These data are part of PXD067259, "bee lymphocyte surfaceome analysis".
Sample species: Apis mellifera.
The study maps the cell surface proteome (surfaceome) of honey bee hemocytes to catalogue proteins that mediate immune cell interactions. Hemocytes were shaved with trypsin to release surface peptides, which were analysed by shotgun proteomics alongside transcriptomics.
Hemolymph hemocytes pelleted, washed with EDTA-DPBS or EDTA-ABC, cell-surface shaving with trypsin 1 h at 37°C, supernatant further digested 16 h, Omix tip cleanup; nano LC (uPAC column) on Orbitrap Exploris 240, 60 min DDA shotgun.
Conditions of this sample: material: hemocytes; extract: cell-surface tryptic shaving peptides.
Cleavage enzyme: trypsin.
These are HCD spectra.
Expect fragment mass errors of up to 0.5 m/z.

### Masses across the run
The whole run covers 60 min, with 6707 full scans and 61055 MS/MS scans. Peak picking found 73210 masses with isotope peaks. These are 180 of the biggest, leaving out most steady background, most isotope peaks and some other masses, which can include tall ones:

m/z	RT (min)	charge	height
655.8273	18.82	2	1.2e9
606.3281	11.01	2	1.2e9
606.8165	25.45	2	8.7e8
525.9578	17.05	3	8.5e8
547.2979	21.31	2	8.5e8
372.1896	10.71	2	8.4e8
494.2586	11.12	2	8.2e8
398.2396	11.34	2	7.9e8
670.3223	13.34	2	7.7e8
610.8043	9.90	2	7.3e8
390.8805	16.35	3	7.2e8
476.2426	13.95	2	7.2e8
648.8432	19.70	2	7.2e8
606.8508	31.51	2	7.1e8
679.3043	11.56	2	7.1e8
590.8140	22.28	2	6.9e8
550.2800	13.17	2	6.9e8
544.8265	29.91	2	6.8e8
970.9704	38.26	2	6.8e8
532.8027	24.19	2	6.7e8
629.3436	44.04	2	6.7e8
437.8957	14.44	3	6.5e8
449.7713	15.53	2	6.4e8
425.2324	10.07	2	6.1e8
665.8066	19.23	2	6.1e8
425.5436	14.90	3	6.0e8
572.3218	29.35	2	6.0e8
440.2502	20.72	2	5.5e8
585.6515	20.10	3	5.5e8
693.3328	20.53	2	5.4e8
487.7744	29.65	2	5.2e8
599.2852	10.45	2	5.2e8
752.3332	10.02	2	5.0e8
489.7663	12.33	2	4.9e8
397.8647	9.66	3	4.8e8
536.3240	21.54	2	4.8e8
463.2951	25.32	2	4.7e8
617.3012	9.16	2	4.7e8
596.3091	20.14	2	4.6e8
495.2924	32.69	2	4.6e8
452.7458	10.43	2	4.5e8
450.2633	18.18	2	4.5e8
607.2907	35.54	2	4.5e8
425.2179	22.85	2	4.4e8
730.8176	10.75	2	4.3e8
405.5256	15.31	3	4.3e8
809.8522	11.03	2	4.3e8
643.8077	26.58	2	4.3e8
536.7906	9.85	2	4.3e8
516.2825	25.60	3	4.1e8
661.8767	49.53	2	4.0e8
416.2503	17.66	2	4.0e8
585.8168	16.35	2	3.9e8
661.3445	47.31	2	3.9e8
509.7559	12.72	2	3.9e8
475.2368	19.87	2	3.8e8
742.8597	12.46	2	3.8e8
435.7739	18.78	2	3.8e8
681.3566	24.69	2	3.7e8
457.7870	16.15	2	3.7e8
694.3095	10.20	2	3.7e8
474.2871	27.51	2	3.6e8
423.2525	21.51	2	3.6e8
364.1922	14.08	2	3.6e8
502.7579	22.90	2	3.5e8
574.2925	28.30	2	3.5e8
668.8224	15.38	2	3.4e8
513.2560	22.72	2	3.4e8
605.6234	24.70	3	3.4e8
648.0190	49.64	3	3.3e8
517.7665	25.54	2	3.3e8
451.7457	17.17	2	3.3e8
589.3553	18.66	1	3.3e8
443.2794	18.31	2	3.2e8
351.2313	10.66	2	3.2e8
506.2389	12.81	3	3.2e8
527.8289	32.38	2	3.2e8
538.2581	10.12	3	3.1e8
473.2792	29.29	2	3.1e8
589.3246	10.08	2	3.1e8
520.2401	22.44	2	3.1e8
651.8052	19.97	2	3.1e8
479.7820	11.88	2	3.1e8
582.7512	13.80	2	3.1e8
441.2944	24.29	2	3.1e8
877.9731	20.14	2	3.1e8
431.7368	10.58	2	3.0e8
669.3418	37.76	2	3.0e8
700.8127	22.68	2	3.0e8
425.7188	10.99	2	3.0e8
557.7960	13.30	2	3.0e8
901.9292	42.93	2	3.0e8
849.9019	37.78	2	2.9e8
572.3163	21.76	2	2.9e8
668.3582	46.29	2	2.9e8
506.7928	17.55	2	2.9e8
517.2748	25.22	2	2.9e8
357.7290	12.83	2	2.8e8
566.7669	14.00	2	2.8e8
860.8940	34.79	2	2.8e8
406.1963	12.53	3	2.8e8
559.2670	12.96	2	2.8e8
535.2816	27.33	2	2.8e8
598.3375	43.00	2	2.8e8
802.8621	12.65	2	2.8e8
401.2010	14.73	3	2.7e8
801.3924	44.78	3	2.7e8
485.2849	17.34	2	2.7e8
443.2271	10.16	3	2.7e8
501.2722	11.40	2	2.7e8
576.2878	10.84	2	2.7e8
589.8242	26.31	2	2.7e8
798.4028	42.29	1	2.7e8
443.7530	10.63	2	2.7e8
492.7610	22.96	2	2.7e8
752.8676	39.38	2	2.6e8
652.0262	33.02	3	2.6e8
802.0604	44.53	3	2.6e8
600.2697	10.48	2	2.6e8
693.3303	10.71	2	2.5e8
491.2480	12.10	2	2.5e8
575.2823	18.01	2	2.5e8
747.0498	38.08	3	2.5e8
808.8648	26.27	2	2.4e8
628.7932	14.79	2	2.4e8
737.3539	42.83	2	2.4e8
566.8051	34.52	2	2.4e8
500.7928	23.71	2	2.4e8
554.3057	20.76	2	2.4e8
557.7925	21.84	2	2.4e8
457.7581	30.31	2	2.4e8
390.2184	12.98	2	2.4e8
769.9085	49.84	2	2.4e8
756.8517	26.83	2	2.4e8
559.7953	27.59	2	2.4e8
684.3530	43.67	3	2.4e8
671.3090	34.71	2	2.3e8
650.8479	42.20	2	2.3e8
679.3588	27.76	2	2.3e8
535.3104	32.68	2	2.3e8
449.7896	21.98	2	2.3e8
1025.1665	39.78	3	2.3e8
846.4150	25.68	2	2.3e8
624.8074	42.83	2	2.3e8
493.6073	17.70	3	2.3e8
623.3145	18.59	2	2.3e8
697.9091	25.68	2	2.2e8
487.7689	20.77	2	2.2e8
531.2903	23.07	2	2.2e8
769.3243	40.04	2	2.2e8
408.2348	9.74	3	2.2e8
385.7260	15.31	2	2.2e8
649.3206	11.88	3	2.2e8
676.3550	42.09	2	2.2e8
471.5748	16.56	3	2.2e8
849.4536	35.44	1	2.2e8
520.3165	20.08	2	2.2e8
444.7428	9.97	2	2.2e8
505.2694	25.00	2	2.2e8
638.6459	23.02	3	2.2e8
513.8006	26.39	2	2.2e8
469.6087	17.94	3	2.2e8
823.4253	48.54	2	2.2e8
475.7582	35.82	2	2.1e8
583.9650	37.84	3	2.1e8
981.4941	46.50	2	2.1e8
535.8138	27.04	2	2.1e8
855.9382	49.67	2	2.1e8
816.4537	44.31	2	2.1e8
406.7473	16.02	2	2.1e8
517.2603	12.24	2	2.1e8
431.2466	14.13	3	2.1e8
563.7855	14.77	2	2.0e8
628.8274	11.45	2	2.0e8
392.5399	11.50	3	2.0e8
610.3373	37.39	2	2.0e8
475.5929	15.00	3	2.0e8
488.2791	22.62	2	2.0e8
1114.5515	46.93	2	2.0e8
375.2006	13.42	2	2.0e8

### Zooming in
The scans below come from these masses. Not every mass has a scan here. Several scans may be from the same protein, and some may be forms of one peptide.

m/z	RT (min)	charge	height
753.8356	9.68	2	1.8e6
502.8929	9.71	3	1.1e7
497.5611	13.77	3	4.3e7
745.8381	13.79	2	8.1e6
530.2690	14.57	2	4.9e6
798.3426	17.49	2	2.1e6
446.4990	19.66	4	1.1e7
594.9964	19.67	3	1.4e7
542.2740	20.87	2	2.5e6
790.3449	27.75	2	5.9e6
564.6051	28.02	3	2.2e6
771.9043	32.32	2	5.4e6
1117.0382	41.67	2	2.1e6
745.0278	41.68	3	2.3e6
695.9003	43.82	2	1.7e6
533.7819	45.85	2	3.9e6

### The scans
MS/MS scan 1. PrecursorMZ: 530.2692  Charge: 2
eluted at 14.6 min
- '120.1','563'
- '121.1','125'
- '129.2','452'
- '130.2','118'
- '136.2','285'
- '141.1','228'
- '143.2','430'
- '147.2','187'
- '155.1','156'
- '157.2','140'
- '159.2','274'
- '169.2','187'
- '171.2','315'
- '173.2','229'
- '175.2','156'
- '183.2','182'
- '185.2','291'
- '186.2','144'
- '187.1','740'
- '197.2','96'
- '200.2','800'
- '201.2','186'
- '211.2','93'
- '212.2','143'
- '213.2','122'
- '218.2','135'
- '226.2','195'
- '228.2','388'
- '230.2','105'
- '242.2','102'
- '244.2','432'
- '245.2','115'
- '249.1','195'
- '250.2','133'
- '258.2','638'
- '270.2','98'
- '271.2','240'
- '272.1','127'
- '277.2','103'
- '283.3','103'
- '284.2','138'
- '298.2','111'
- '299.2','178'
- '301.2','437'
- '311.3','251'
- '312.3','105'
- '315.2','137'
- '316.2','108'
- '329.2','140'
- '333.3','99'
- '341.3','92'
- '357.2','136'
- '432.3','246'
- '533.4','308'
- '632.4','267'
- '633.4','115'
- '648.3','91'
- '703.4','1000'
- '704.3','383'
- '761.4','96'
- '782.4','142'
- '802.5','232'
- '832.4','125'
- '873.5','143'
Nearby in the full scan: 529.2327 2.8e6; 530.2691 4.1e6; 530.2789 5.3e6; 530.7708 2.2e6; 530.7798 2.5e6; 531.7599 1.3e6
Putative peptide: NLAIEDADKA
Assignment confidence: fair
Could also be: none close
Peak assignments:
218.2  y2
333.3  y3
648.3  y6
761.4  y7
832.4  y8
228.2  b2
299.2  b3
211.2  b2-17
200.2  a2
271.2  a3

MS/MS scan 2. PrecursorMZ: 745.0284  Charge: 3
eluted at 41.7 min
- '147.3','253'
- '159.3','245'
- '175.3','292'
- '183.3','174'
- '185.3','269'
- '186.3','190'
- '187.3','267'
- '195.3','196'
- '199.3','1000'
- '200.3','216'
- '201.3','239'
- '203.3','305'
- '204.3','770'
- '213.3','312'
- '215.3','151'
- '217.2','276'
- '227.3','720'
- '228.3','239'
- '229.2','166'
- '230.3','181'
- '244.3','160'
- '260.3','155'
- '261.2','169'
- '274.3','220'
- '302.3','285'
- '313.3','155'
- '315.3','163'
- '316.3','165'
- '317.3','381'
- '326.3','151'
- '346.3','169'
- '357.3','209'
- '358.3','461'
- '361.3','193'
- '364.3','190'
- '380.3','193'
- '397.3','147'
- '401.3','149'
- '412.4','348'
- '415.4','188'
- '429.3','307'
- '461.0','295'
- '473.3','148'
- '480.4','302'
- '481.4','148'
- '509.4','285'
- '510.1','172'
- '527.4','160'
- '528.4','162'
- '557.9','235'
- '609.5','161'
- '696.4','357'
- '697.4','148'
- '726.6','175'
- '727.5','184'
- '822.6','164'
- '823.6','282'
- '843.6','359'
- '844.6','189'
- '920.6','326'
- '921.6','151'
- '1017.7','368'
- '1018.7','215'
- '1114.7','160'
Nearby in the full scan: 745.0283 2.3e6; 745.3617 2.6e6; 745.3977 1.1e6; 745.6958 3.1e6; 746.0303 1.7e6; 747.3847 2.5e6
Putative peptide: LIMAVSGESGDTTQFSEYIGK
Assignment confidence: firm
Could also be: none close
Peak assignments:
147.3  y1
204.3  y2
317.3  y3
159.3  y3^2
480.4  y4
609.5  y5
696.4  y6
843.6  y7
227.3  b2
358.3  b3
429.3  b4
528.4  b5
473.3  b10^2
199.3  a2
401.3  a4 or b8^2
697.4  y6 iso1
844.6  y7 iso1

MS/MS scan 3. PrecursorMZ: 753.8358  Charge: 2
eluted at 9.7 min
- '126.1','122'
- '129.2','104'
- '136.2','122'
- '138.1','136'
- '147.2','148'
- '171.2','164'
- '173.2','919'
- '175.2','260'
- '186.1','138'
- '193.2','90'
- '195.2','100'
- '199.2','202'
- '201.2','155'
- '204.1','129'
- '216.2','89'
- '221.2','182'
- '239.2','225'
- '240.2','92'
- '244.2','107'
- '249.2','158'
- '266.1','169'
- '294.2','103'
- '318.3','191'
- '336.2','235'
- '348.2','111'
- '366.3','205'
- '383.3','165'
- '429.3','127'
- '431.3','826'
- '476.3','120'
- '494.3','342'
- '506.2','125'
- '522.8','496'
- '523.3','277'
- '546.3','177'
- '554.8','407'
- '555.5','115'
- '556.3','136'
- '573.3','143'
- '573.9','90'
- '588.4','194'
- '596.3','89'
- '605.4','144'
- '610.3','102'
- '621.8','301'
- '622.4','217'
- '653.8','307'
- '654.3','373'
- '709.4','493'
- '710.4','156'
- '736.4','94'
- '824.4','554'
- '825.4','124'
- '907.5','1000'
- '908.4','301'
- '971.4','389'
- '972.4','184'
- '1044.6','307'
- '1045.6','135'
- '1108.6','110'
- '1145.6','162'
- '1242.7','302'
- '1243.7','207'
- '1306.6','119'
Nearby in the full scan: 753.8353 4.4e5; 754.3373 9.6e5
Putative peptide: SIPTHM(ox)DYDGQAR
Assignment confidence: firm
Could also be: none close
Peak assignments:
175.2  y1
431.3  y4
546.3  y5
709.4  y6
824.4  y7
971.4  y8
1108.6  y9
554.8  y9^2
605.4  y10^2
1306.6  y11
653.8  y11^2
201.2  b2
173.2  a2
136.2  imm. Y
825.4  y7 iso1
972.4  y8 iso1

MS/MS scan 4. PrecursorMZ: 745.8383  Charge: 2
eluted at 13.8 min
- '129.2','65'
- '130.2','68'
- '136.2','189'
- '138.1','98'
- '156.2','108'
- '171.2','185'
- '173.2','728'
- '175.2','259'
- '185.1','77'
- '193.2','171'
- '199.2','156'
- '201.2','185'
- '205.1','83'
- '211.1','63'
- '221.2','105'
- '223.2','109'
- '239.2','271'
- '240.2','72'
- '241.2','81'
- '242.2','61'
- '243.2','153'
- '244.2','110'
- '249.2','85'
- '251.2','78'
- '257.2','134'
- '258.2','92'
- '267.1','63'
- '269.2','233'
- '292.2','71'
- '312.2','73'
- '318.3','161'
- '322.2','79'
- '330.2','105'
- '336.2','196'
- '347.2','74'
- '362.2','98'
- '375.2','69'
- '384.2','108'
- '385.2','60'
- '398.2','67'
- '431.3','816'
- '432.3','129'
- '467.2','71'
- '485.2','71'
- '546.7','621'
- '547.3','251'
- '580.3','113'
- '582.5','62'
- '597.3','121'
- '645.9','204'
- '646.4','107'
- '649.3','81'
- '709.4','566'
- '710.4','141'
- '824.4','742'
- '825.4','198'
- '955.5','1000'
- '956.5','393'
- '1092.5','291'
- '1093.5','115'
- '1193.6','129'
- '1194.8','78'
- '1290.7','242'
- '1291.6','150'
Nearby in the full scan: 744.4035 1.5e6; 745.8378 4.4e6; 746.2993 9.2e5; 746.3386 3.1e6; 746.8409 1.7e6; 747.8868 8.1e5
Compared with scan 3, the neutral mass is about 15.99 Da lighter. Recurring here: scan 3's b2, y1, y4, y6 and y7. Moved by the same mass, divided by the ion's charge: scan 3's y8 to 955.5, y9 to 1092.5, y9^2 to 546.7, y10^2 to 597.3, y11 to 1290.7.
Putative peptide: SIPTHMDYDGQAR
Assignment confidence: firm
Could also be: none close
Peak assignments:
175.2  y1
431.3  y4
709.4  y6
824.4  y7
955.5  y8
1092.5  y9
546.7  y9^2
1193.6  y10
597.3  y10^2
1290.7  y11
645.9  y11^2
201.2  b2
173.2  a2
136.2  imm. Y
432.3  y4 iso1
710.4  y6 iso1
825.4  y7 iso1
956.5  y8 iso1
1093.5  y9 iso1
1194.8  y10 iso1
1291.6  y11 iso1

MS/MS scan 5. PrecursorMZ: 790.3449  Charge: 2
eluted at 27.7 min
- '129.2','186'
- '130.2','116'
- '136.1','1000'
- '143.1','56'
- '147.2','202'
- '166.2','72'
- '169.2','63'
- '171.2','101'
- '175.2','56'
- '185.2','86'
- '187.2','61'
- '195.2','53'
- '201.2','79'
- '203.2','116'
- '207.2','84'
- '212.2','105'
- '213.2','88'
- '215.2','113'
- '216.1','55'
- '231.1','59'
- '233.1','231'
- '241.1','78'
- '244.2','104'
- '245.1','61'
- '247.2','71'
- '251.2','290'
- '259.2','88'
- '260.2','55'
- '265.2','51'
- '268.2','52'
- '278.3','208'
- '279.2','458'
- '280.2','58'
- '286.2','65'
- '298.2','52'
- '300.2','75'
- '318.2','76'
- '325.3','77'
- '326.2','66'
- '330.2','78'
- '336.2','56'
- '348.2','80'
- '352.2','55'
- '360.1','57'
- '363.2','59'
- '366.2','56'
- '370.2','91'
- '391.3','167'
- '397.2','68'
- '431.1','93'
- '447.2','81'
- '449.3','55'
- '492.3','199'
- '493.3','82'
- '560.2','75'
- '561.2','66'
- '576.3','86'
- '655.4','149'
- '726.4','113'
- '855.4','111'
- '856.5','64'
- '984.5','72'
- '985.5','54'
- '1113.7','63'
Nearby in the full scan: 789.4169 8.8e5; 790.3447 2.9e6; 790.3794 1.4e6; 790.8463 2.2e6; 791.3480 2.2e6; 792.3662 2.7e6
Putative peptide: YDSTEEEAYTLMK
Assignment confidence: firm
Could also be: none close
Peak assignments:
147.2  y1
278.3  y2
391.3  y3
492.3  y4
655.4  y5
726.4  y6
855.4  y7
984.5  y8
1113.7  y9
279.2  b2
366.2  b3
129.2  y1-18
348.2  b3-18
449.3  b4-18
251.2  a2
493.3  y4 iso1
856.5  y7 iso1
985.5  y8 iso1

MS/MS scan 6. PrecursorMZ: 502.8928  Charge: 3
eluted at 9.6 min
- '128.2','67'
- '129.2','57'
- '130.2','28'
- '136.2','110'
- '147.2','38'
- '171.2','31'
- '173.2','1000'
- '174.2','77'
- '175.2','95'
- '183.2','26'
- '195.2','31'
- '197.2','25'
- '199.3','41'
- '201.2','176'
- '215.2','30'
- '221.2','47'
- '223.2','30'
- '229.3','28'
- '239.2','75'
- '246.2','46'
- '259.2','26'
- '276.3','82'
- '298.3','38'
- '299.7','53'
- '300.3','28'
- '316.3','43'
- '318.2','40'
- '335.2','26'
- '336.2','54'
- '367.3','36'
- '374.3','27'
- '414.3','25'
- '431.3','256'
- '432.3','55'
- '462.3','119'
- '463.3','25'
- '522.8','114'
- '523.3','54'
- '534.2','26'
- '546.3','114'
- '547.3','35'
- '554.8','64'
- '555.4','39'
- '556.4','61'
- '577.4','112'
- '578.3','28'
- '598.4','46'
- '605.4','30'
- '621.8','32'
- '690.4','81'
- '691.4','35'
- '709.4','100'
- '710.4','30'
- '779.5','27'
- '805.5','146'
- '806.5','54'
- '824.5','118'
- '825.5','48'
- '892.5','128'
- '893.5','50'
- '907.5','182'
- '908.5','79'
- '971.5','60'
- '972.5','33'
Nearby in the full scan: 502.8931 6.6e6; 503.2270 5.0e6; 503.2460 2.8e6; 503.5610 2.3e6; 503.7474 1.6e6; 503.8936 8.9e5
The same neutral mass as scan 3, in a different charge state and at about the same time. The peaks in common include that scan's y1, y4, y5, y6, y7, y8, y9^2 and y10^2.
Putative peptide: SIPTHM(ox)DYDGQAR
Assignment confidence: firm
Could also be: none close
Peak assignments:
175.2  y1
246.2  y2
374.3  y3
431.3  y4
546.3  y5
709.4  y6
824.5  y7
971.5  y8
554.8  y9^2
605.4  y10^2
201.2  b2
298.3  b3
229.3  y2-17
414.3  y4-17
183.2  b2-18
173.2  a2
136.2  imm. Y
432.3  y4 iso1
547.3  y5 iso1
825.5  y7 iso1
972.5  y8 iso1

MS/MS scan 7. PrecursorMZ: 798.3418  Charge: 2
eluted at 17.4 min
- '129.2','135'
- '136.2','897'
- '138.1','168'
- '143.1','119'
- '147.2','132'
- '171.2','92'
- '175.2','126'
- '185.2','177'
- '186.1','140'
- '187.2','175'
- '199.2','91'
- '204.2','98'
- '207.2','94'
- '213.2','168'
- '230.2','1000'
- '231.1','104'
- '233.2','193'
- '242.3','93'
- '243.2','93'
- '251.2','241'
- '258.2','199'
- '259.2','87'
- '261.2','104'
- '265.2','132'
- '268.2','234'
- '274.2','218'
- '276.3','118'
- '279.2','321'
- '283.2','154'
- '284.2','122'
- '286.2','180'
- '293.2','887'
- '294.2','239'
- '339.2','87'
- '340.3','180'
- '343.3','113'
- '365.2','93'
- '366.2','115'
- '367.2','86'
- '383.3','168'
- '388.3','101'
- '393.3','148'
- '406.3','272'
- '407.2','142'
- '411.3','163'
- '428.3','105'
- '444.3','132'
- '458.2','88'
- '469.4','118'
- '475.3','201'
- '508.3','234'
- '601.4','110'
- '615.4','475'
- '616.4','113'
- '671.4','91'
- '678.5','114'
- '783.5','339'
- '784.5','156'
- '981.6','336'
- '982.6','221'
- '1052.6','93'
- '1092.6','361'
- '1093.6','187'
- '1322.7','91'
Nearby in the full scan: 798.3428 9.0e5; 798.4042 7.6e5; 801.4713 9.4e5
Relative to scan 5, this peptide measures about 15.99 Da heavier. Shared peaks include scan 5's b2, b3 and y1. Shifted by that mass: scan 5's y4 to 508.3, y5 to 671.4.
Putative peptide: YDSTEEEAYTLM(ox)K
Assignment confidence: firm
Could also be: none close
Peak assignments:
147.2  y1
508.3  y4
671.4  y5
279.2  b2
366.2  b3
129.2  y1-18
276.3  y2-18
261.2  b2-18
251.2  a2

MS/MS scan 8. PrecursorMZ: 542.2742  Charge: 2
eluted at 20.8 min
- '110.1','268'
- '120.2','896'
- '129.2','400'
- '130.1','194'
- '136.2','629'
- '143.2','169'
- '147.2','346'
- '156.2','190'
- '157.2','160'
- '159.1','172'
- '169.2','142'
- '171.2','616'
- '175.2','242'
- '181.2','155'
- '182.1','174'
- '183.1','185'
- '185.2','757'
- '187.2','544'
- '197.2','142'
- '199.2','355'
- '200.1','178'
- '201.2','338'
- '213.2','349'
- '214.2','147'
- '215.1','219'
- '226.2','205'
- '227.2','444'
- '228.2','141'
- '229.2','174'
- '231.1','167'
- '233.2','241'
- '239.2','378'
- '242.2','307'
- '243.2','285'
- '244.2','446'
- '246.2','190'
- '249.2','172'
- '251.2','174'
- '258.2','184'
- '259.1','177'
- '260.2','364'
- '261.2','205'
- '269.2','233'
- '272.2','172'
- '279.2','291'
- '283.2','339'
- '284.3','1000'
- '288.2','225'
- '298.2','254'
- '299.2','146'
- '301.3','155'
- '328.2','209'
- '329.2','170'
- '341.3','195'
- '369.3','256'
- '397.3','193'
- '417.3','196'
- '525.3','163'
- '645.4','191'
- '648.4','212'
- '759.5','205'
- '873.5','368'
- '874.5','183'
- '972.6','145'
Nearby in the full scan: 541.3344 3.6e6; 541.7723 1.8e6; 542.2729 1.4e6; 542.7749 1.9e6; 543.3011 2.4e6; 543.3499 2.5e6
Putative peptide: no peptide assigned

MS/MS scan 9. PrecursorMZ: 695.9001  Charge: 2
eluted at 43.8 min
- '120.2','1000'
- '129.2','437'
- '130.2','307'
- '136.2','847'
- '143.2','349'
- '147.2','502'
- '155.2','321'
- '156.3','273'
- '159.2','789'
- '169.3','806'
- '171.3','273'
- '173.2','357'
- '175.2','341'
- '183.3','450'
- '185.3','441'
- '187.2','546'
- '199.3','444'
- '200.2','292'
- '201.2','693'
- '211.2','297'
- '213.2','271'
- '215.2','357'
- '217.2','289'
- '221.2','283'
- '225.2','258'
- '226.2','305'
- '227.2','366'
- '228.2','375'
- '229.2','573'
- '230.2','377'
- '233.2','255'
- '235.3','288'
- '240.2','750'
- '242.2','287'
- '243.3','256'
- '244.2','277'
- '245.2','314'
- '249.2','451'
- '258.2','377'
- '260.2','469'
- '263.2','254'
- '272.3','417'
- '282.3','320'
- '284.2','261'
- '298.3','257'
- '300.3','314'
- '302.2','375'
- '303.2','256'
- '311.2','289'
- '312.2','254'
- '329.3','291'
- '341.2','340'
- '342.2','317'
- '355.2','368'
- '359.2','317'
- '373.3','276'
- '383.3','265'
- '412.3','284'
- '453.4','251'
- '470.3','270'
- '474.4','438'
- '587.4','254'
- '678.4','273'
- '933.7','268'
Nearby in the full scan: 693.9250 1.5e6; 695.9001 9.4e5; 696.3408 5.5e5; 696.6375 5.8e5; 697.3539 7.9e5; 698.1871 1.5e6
Putative peptide: VSAAEAQFITILK
Assignment confidence: firm
Could also be: none close
Peak assignments:
147.2  y1
260.2  y2
373.3  y3
474.4  y4
587.4  y5
933.7  y8
187.2  b2
258.2  b3
329.3  b4
242.2  y2-18
240.2  b3-18
311.2  b4-18
159.2  a2
120.2  imm. F

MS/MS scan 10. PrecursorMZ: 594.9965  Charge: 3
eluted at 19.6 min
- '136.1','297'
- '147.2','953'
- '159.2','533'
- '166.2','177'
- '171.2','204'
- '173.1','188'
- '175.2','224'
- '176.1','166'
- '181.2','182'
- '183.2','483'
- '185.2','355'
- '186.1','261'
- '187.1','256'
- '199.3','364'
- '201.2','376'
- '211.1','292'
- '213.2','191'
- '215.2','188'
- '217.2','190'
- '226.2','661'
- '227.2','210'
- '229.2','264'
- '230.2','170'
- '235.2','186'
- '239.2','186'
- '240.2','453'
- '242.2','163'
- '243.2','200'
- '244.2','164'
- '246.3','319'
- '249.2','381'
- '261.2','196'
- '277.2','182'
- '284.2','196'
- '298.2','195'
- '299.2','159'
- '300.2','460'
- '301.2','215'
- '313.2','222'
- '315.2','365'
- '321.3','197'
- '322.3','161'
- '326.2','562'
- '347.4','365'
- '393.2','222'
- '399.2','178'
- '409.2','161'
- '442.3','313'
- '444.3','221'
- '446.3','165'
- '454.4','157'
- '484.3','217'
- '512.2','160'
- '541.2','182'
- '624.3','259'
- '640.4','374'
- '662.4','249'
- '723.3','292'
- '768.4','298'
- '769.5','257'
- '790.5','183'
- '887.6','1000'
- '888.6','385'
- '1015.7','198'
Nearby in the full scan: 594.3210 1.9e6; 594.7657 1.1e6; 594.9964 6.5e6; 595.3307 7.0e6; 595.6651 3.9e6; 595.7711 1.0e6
Putative peptide: KPLDWQKPQSEVTVK
Assignment confidence: firm
Could also be: none close
Peak assignments:
147.2  y1
246.3  y2
347.4  y3
446.3  y4
662.4  y6
790.5  y7
887.6  y8
1015.7  y9
226.2  b2
454.4  b4
640.4  b5
768.4  b6
229.2  y2-17
444.3  y8^2 or y11^3
159.2  imm. W
888.6  y8 iso1

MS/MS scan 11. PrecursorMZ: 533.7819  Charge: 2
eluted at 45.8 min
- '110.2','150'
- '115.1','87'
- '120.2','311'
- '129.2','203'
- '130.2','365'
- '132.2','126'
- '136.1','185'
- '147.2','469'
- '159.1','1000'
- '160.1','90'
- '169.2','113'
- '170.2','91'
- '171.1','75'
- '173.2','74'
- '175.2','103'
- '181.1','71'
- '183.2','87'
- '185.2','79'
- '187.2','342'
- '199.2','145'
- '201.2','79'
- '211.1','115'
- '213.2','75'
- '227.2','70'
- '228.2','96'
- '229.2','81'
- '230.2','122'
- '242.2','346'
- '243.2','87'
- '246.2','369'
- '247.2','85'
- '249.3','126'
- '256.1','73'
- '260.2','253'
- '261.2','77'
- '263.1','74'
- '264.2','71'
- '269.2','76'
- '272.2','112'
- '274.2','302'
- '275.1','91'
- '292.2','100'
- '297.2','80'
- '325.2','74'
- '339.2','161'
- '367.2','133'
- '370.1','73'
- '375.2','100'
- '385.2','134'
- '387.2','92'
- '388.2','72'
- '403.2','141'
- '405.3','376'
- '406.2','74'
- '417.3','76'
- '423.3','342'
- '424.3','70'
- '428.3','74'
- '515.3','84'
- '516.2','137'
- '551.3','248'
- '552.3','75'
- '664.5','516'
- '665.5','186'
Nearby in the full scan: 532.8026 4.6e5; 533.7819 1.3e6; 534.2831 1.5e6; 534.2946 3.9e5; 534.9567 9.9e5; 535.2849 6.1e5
Putative peptide: (ac)-SSWIQYIK
Assignment confidence: good
Could also be: none close
Peak assignments:
147.2  y1
260.2  y2
423.3  y3
551.3  y4
664.5  y5
130.2  b1
403.2  b3
516.2  b4
129.2  y1-18
242.2  y2-18
405.3  y3-18
199.2  b2-18
385.2  b3-18
375.2  a3
136.1  imm. Y
159.1  imm. W
424.3  y3 iso1
552.3  y4 iso1
665.5  y5 iso1

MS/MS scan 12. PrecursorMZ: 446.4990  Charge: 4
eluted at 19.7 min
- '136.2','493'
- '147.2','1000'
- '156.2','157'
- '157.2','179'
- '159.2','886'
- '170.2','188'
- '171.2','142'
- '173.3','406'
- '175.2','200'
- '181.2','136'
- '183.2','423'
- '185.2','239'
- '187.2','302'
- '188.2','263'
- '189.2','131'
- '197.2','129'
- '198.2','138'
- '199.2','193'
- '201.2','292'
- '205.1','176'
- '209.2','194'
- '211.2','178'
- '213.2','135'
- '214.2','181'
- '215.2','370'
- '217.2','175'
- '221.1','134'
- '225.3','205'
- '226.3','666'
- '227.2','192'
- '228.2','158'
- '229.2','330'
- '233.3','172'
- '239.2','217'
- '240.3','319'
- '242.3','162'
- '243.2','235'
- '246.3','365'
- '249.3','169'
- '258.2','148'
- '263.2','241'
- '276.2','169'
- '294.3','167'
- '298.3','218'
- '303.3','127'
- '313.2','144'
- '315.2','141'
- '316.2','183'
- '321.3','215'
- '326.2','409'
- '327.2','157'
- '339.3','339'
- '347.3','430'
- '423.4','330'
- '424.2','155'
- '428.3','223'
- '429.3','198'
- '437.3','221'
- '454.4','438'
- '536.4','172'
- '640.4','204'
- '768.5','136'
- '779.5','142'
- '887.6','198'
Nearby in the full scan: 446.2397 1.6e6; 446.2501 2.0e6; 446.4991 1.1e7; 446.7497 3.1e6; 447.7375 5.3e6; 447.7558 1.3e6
The same neutral mass as scan 10, at another charge and at about the same time. Recurring here: that scan's b2, b4, b5, b6, y1, y2, y3 and y8.
Putative peptide: KPLDWQKPQSEVTVK
Assignment confidence: firm
Could also be: none close
Peak assignments:
147.2  y1
246.3  y2
347.3  y3
887.6  y8
779.5  y13^2
226.3  b2
339.3  b3
170.2  b3^2
454.4  b4
640.4  b5
768.5  b6
229.2  y2-17
209.2  b2-17
437.3  b4-17
198.2  a2
159.2  imm. W

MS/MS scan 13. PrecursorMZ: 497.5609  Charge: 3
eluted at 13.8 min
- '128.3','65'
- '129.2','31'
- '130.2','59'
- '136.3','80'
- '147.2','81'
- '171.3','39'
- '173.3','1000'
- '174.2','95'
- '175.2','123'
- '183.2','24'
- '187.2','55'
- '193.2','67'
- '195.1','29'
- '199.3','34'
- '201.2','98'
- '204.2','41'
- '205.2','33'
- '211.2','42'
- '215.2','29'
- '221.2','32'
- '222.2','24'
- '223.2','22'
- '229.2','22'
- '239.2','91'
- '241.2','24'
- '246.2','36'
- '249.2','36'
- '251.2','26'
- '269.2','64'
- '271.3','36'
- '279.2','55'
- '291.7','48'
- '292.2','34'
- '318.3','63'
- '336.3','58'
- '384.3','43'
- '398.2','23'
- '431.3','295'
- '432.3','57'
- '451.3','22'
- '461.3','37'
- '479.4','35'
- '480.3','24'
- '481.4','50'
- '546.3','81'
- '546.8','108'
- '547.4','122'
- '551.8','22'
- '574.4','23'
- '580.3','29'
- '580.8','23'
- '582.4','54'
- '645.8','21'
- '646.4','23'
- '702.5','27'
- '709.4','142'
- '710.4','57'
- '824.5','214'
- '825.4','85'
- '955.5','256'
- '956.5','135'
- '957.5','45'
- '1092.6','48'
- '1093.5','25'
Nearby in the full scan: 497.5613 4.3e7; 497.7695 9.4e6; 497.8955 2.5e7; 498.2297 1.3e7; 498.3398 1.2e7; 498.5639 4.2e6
The same neutral mass as scan 4, in a different charge state and at about the same time. Shared peaks include scan 4's y1, y4, y6, y7, y8, y9, y9^2 and y11^2.
Putative peptide: SIPTHMDYDGQAR
Assignment confidence: firm
Could also be: none close
Peak assignments:
175.2  y1
246.2  y2
431.3  y4
546.3  y5
709.4  y6
824.5  y7
955.5  y8
1092.6  y9
546.8  y9^2
645.8  y11^2
702.5  y12^2
201.2  b2
229.2  y2-17
183.2  b2-18
173.3  a2
136.3  imm. Y
432.3  y4 iso1
710.4  y6 iso1
825.4  y7 iso1
956.5  y8 iso1
1093.5  y9 iso1

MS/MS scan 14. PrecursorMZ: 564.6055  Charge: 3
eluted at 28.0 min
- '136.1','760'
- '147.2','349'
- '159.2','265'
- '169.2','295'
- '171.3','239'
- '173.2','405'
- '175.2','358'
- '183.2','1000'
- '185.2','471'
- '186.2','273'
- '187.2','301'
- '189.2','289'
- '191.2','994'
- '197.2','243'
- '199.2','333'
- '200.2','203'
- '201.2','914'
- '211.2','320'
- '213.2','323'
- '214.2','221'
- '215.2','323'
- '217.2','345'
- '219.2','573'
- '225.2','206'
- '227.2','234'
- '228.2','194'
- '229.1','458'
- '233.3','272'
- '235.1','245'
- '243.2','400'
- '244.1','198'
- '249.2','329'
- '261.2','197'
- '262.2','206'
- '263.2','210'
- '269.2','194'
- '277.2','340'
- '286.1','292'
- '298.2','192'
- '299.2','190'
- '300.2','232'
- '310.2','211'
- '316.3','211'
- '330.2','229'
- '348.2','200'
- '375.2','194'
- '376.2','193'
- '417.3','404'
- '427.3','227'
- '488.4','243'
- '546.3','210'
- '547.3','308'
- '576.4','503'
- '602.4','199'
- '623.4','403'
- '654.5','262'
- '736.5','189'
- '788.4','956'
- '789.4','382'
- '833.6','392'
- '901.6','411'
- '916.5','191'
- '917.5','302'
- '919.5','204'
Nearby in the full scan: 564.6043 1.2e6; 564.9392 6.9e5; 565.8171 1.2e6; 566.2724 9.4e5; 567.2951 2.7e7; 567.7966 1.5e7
Putative peptide: AFEVTDLQPDHTYR
Assignment confidence: good
Could also be: none close
Peak assignments:
175.2  y1
576.4  y4
788.4  y6
916.5  y7
623.4  y10^2
219.2  b2
348.2  b3
330.2  b3-18
191.2  a2
136.1  imm. Y
789.4  y6 iso1

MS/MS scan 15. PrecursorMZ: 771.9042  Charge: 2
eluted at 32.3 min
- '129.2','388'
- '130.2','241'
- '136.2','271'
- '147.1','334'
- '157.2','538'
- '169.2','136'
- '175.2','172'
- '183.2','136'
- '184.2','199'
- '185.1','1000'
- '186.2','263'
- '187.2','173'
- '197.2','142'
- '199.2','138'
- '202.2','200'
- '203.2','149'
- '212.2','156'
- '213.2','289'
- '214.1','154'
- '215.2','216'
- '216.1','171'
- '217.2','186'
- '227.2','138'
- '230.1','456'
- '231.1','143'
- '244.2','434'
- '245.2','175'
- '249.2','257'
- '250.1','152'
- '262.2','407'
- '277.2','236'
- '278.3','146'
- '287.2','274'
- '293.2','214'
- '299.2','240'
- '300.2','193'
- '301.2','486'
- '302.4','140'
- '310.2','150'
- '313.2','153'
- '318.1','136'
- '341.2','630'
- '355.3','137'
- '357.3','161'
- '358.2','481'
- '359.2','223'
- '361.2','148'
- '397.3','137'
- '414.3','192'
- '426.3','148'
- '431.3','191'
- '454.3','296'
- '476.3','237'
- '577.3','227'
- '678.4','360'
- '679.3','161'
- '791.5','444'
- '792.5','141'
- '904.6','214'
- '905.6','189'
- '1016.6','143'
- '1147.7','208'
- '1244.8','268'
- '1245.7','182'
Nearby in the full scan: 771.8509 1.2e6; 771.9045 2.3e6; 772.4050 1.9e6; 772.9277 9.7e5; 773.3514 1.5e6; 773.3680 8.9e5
Putative peptide: IANPDQLLTTDVDK
Assignment confidence: firm
Could also be: none close
Peak assignments:
147.1  y1
262.2  y2
361.2  y3
476.3  y4
577.3  y5
678.4  y6
791.5  y7
904.6  y8
1147.7  y10
1244.8  y11
185.1  b2
299.2  b3
129.2  y1-18
244.2  y2-18
157.2  a2
679.3  y6 iso1
792.5  y7 iso1
1245.7  y11 iso1

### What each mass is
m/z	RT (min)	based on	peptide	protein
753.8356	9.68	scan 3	SIPTHM(ox)DYDGQAR	Signal peptidase complex subunit 1 (A0A7M7H5I3)
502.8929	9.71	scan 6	SIPTHM(ox)DYDGQAR	Signal peptidase complex subunit 1 (A0A7M7H5I3)
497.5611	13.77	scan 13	SIPTHMDYDGQAR	Signal peptidase complex subunit 1 (A0A7M7H5I3)
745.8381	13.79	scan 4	SIPTHMDYDGQAR	Signal peptidase complex subunit 1 (A0A7M7H5I3)
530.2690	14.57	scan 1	NLAIEDADKA (uncertain)	Proteasome subunit beta (A0A7M7R442), if the peptide is right
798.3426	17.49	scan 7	YDSTEEEAYTLM(ox)K	Proteasome subunit beta (A0A7M7R442)
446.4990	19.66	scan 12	KPLDWQKPQSEVTVK	Signal peptidase complex subunit 1 (A0A7M7H5I3)
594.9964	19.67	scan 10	KPLDWQKPQSEVTVK	Signal peptidase complex subunit 1 (A0A7M7H5I3)
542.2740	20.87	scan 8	unlabelled	-
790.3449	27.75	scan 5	YDSTEEEAYTLMK	Proteasome subunit beta (A0A7M7R442)
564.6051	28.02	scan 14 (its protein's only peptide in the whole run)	AFEVTDLQPDHTYR	Interference hedgehog (A0A7M7LP01) (rests on one peptide)
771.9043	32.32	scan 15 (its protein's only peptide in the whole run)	IANPDQLLTTDVDK	ATP-binding cassette sub-family D member 3 (A0A7M7RBV0) (rests on one peptide)
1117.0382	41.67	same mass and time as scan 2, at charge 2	LIMAVSGESGDTTQFSEYIGK	Proteasome subunit beta (A0A7M7R442)
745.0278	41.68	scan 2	LIMAVSGESGDTTQFSEYIGK	Proteasome subunit beta (A0A7M7R442)
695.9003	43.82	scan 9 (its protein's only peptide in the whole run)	VSAAEAQFITILK	Facilitated trehalose transporter Tret1 (A0A7M7LNR9) (rests on one peptide)
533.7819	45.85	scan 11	(ac)-SSWIQYIK	Signal peptidase complex subunit 1 (A0A7M7H5I3)

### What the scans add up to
- Scans 2, 5 and 7: 2 peptides of Proteasome subunit beta (409978, A0A7M7R442). These scans cover residues 42-62 and 149-161 of its 207 residues. Scan 1 may belong here too.
- Scans 3, 4, 6, 10, 11, 12 and 13: 3 peptides of Signal peptidase complex subunit 1 (102656491, A0A7M7H5I3). These scans cover residues 2-22 and 76-90 of its 95 residues.